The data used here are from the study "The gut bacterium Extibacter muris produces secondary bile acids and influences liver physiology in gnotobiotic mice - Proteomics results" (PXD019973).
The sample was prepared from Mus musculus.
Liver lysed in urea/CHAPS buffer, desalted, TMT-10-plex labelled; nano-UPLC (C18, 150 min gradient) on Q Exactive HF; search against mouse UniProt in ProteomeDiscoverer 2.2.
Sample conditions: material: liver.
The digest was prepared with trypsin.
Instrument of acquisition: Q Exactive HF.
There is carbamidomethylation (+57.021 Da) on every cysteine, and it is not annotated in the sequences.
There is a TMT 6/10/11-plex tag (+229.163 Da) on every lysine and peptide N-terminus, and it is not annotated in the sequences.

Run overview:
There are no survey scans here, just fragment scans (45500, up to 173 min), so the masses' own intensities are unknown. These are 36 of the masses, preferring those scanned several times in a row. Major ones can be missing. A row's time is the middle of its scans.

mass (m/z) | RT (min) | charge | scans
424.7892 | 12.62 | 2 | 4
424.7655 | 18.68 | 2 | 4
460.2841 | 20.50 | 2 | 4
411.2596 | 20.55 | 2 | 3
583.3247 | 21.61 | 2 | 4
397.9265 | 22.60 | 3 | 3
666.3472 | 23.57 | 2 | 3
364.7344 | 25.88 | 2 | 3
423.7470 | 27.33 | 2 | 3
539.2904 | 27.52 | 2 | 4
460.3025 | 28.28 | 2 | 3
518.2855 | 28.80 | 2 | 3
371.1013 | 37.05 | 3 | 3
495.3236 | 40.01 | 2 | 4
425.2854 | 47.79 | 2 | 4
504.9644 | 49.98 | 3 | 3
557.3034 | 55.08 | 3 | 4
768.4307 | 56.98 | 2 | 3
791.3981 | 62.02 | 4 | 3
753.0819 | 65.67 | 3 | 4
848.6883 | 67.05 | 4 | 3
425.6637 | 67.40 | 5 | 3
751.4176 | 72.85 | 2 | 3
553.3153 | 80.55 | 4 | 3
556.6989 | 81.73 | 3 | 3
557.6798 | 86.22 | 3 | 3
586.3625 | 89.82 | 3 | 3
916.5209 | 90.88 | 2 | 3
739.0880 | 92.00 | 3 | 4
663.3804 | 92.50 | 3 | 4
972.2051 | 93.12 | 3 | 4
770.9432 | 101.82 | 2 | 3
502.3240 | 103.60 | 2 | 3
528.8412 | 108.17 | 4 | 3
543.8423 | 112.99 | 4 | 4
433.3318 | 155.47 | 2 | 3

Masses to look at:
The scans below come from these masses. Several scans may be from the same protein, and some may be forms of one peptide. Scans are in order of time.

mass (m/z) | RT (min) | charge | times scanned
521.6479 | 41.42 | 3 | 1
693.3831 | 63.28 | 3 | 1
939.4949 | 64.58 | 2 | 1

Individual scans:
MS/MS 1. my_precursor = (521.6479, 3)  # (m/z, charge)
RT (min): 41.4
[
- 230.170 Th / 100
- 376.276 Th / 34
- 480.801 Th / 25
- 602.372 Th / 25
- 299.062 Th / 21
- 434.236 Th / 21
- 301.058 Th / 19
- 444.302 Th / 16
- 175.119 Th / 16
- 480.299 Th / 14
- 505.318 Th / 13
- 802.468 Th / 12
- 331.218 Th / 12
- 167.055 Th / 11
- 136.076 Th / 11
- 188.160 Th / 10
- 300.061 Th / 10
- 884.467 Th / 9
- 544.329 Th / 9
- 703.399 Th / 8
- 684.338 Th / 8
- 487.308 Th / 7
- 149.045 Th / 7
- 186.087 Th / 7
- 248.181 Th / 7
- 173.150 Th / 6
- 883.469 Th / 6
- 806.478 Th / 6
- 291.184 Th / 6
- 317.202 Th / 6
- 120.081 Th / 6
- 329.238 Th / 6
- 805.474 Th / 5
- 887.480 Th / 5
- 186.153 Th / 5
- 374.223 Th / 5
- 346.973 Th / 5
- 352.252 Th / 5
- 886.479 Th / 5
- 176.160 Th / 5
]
Match: VTNIKDGTTR (strong, 90%)
Protein: Argininosuccinate synthase (Ass1, P16460)
Fragment matches:
[
- 230.170 Th / 100 "tag ion"
- 376.276 Th / 34 "unassigned"
- 480.801 Th / 25 "unassigned"
- 602.372 Th / 25 "unassigned"
- 299.062 Th / 21 "unassigned"
- 434.236 Th / 21 "y4"
- 301.058 Th / 19 "unassigned"
- 444.302 Th / 16 "unassigned"
- 175.119 Th / 16 "y1"
- 480.299 Th / 14 "unassigned"
- 505.318 Th / 13 "unassigned"
- 802.468 Th / 12 "unassigned"
- 331.218 Th / 12 "unassigned"
- 167.055 Th / 11 "unassigned"
- 136.076 Th / 11 "unassigned"
- 188.160 Th / 10 "unassigned"
- 300.061 Th / 10 "unassigned"
- 884.467 Th / 9 "unassigned"
- 544.329 Th / 9 "b3"
- 703.399 Th / 8 "unassigned"
- 684.338 Th / 8 "unassigned"
- 487.308 Th / 7 "unassigned"
- 149.045 Th / 7 "unassigned"
- 186.087 Th / 7 "unassigned"
- 248.181 Th / 7 "unassigned"
- 173.150 Th / 6 "unassigned"
- 883.469 Th / 6 "unassigned"
- 806.478 Th / 6 "unassigned"
- 291.184 Th / 6 "unassigned"
- 317.202 Th / 6 "unassigned"
- 120.081 Th / 6 "unassigned"
- 329.238 Th / 6 "b1"
- 805.474 Th / 5 "unassigned"
- 887.480 Th / 5 "unassigned"
- 186.153 Th / 5 "unassigned"
- 374.223 Th / 5 "unassigned"
- 346.973 Th / 5 "unassigned"
- 352.252 Th / 5 "unassigned"
- 886.479 Th / 5 "unassigned"
- 176.160 Th / 5 "unassigned"
]

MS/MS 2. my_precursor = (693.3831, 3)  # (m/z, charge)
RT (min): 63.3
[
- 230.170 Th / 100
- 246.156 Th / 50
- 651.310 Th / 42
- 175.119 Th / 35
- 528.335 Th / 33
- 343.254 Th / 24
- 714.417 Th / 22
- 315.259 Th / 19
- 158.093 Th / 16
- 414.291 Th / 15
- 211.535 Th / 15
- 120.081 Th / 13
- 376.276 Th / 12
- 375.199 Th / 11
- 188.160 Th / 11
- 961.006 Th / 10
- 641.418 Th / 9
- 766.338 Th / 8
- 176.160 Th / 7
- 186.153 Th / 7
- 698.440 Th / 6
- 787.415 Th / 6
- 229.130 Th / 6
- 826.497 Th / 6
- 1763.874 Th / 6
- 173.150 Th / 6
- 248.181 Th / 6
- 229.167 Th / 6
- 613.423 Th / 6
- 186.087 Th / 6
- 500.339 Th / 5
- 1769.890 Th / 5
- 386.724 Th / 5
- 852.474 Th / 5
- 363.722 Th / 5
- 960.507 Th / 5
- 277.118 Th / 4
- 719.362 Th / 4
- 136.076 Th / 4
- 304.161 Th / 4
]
Match: LANIGQKEDFEEAR (very strong, 99%)
Protein: Argininosuccinate synthase (Ass1, P16460)
Fragment matches:
[
- 230.170 Th / 100 "tag ion"
- 246.156 Th / 50 "y2"
- 651.310 Th / 42 "y5"
- 175.119 Th / 35 "y1"
- 528.335 Th / 33 "b3"
- 343.254 Th / 24 "b1"
- 714.417 Th / 22 "b9²⁺"
- 315.259 Th / 19 "a1"
- 158.093 Th / 16 "y1-NH3"
- 414.291 Th / 15 "b2"
- 211.535 Th / 15 "unassigned"
- 120.081 Th / 13 "F immonium"
- 376.276 Th / 12 "unassigned"
- 375.199 Th / 11 "y3"
- 188.160 Th / 11 "unassigned"
- 961.006 Th / 10 "unassigned"
- 641.418 Th / 9 "b4"
- 766.338 Th / 8 "y6"
- 176.160 Th / 7 "unassigned"
- 186.153 Th / 7 "unassigned"
- 698.440 Th / 6 "b5"
- 787.415 Th / 6 "unassigned"
- 229.130 Th / 6 "y2-NH3"
- 826.497 Th / 6 "b6"
- 1763.874 Th / 6 "unassigned"
- 173.150 Th / 6 "unassigned"
- 248.181 Th / 6 "unassigned"
- 229.167 Th / 6 "unassigned"
- 613.423 Th / 6 "a4"
- 186.087 Th / 6 "AN internal"
- 500.339 Th / 5 "a3"
- 1769.890 Th / 5 "unassigned"
- 386.724 Th / 5 "unassigned"
- 852.474 Th / 5 "b11²⁺"
- 363.722 Th / 5 "unassigned"
- 960.507 Th / 5 "unassigned"
- 277.118 Th / 4 "FE internal"
- 719.362 Th / 4 "y10²⁺"
- 136.076 Th / 4 "unassigned"
- 304.161 Th / 4 "unassigned"
]

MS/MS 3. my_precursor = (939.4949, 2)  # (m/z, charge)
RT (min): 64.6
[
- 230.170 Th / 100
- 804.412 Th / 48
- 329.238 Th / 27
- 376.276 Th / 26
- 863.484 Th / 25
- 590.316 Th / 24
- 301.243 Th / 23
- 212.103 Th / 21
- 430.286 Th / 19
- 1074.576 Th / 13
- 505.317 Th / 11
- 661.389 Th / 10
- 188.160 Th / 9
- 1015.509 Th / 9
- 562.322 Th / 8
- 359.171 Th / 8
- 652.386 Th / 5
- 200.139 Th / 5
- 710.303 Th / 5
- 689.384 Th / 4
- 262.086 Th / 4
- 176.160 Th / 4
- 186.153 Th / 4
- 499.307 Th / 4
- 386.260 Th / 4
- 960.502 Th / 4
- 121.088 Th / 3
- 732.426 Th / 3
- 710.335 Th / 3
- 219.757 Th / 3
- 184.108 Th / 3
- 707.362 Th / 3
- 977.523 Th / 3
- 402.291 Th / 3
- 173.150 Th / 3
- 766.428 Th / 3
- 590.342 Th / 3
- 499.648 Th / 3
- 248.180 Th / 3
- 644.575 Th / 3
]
Match: VTCVDPNPNFEK (very strong, 99%)
Protein: Thiol S-methyltransferase TMT1B (Tmt1b, Q9DD20)
Fragment matches:
[
- 230.170 Th / 100 "tag ion"
- 804.412 Th / 48 "b5"
- 329.238 Th / 27 "b1"
- 376.276 Th / 26 "y1"
- 863.484 Th / 25 "y5"
- 590.316 Th / 24 "b3"
- 301.243 Th / 23 "a1"
- 212.103 Th / 21 "PN internal"
- 430.286 Th / 19 "b2"
- 1074.576 Th / 13 "y7"
- 505.317 Th / 11 "y2"
- 661.389 Th / 10 "a4"
- 188.160 Th / 9 "unassigned"
- 1015.509 Th / 9 "b7"
- 562.322 Th / 8 "a3"
- 359.171 Th / 8 "PNF internal"
- 652.386 Th / 5 "y3"
- 200.139 Th / 5 "unassigned"
- 710.303 Th / 5 "unassigned"
- 689.384 Th / 4 "b4"
- 262.086 Th / 4 "TC internal"
- 176.160 Th / 4 "unassigned"
- 186.153 Th / 4 "unassigned"
- 499.307 Th / 4 "unassigned"
- 386.260 Th / 4 "unassigned"
- 960.502 Th / 4 "y6-NH3"
- 121.088 Th / 3 "unassigned"
- 732.426 Th / 3 "unassigned"
- 710.335 Th / 3 "unassigned"
- 219.757 Th / 3 "unassigned"
- 184.108 Th / 3 "PN-CO internal"
- 707.362 Th / 3 "unassigned"
- 977.523 Th / 3 "y6"
- 402.291 Th / 3 "a2"
- 173.150 Th / 3 "unassigned"
- 766.428 Th / 3 "y4"
- 590.342 Th / 3 "unassigned"
- 499.648 Th / 3 "unassigned"
- 248.180 Th / 3 "unassigned"
- 644.575 Th / 3 "unassigned"
]

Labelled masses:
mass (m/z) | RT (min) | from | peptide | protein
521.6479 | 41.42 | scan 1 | VTNIKDGTTR | Ass1
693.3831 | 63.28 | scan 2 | LANIGQKEDFEEAR | Ass1
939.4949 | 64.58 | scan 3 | VTCVDPNPNFEK | Tmt1b

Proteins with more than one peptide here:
- Scans 1 and 2: 2 peptides of Argininosuccinate synthase (Ass1, P16460). These scans cover residues 35-48 and 235-244 of its 412 residues.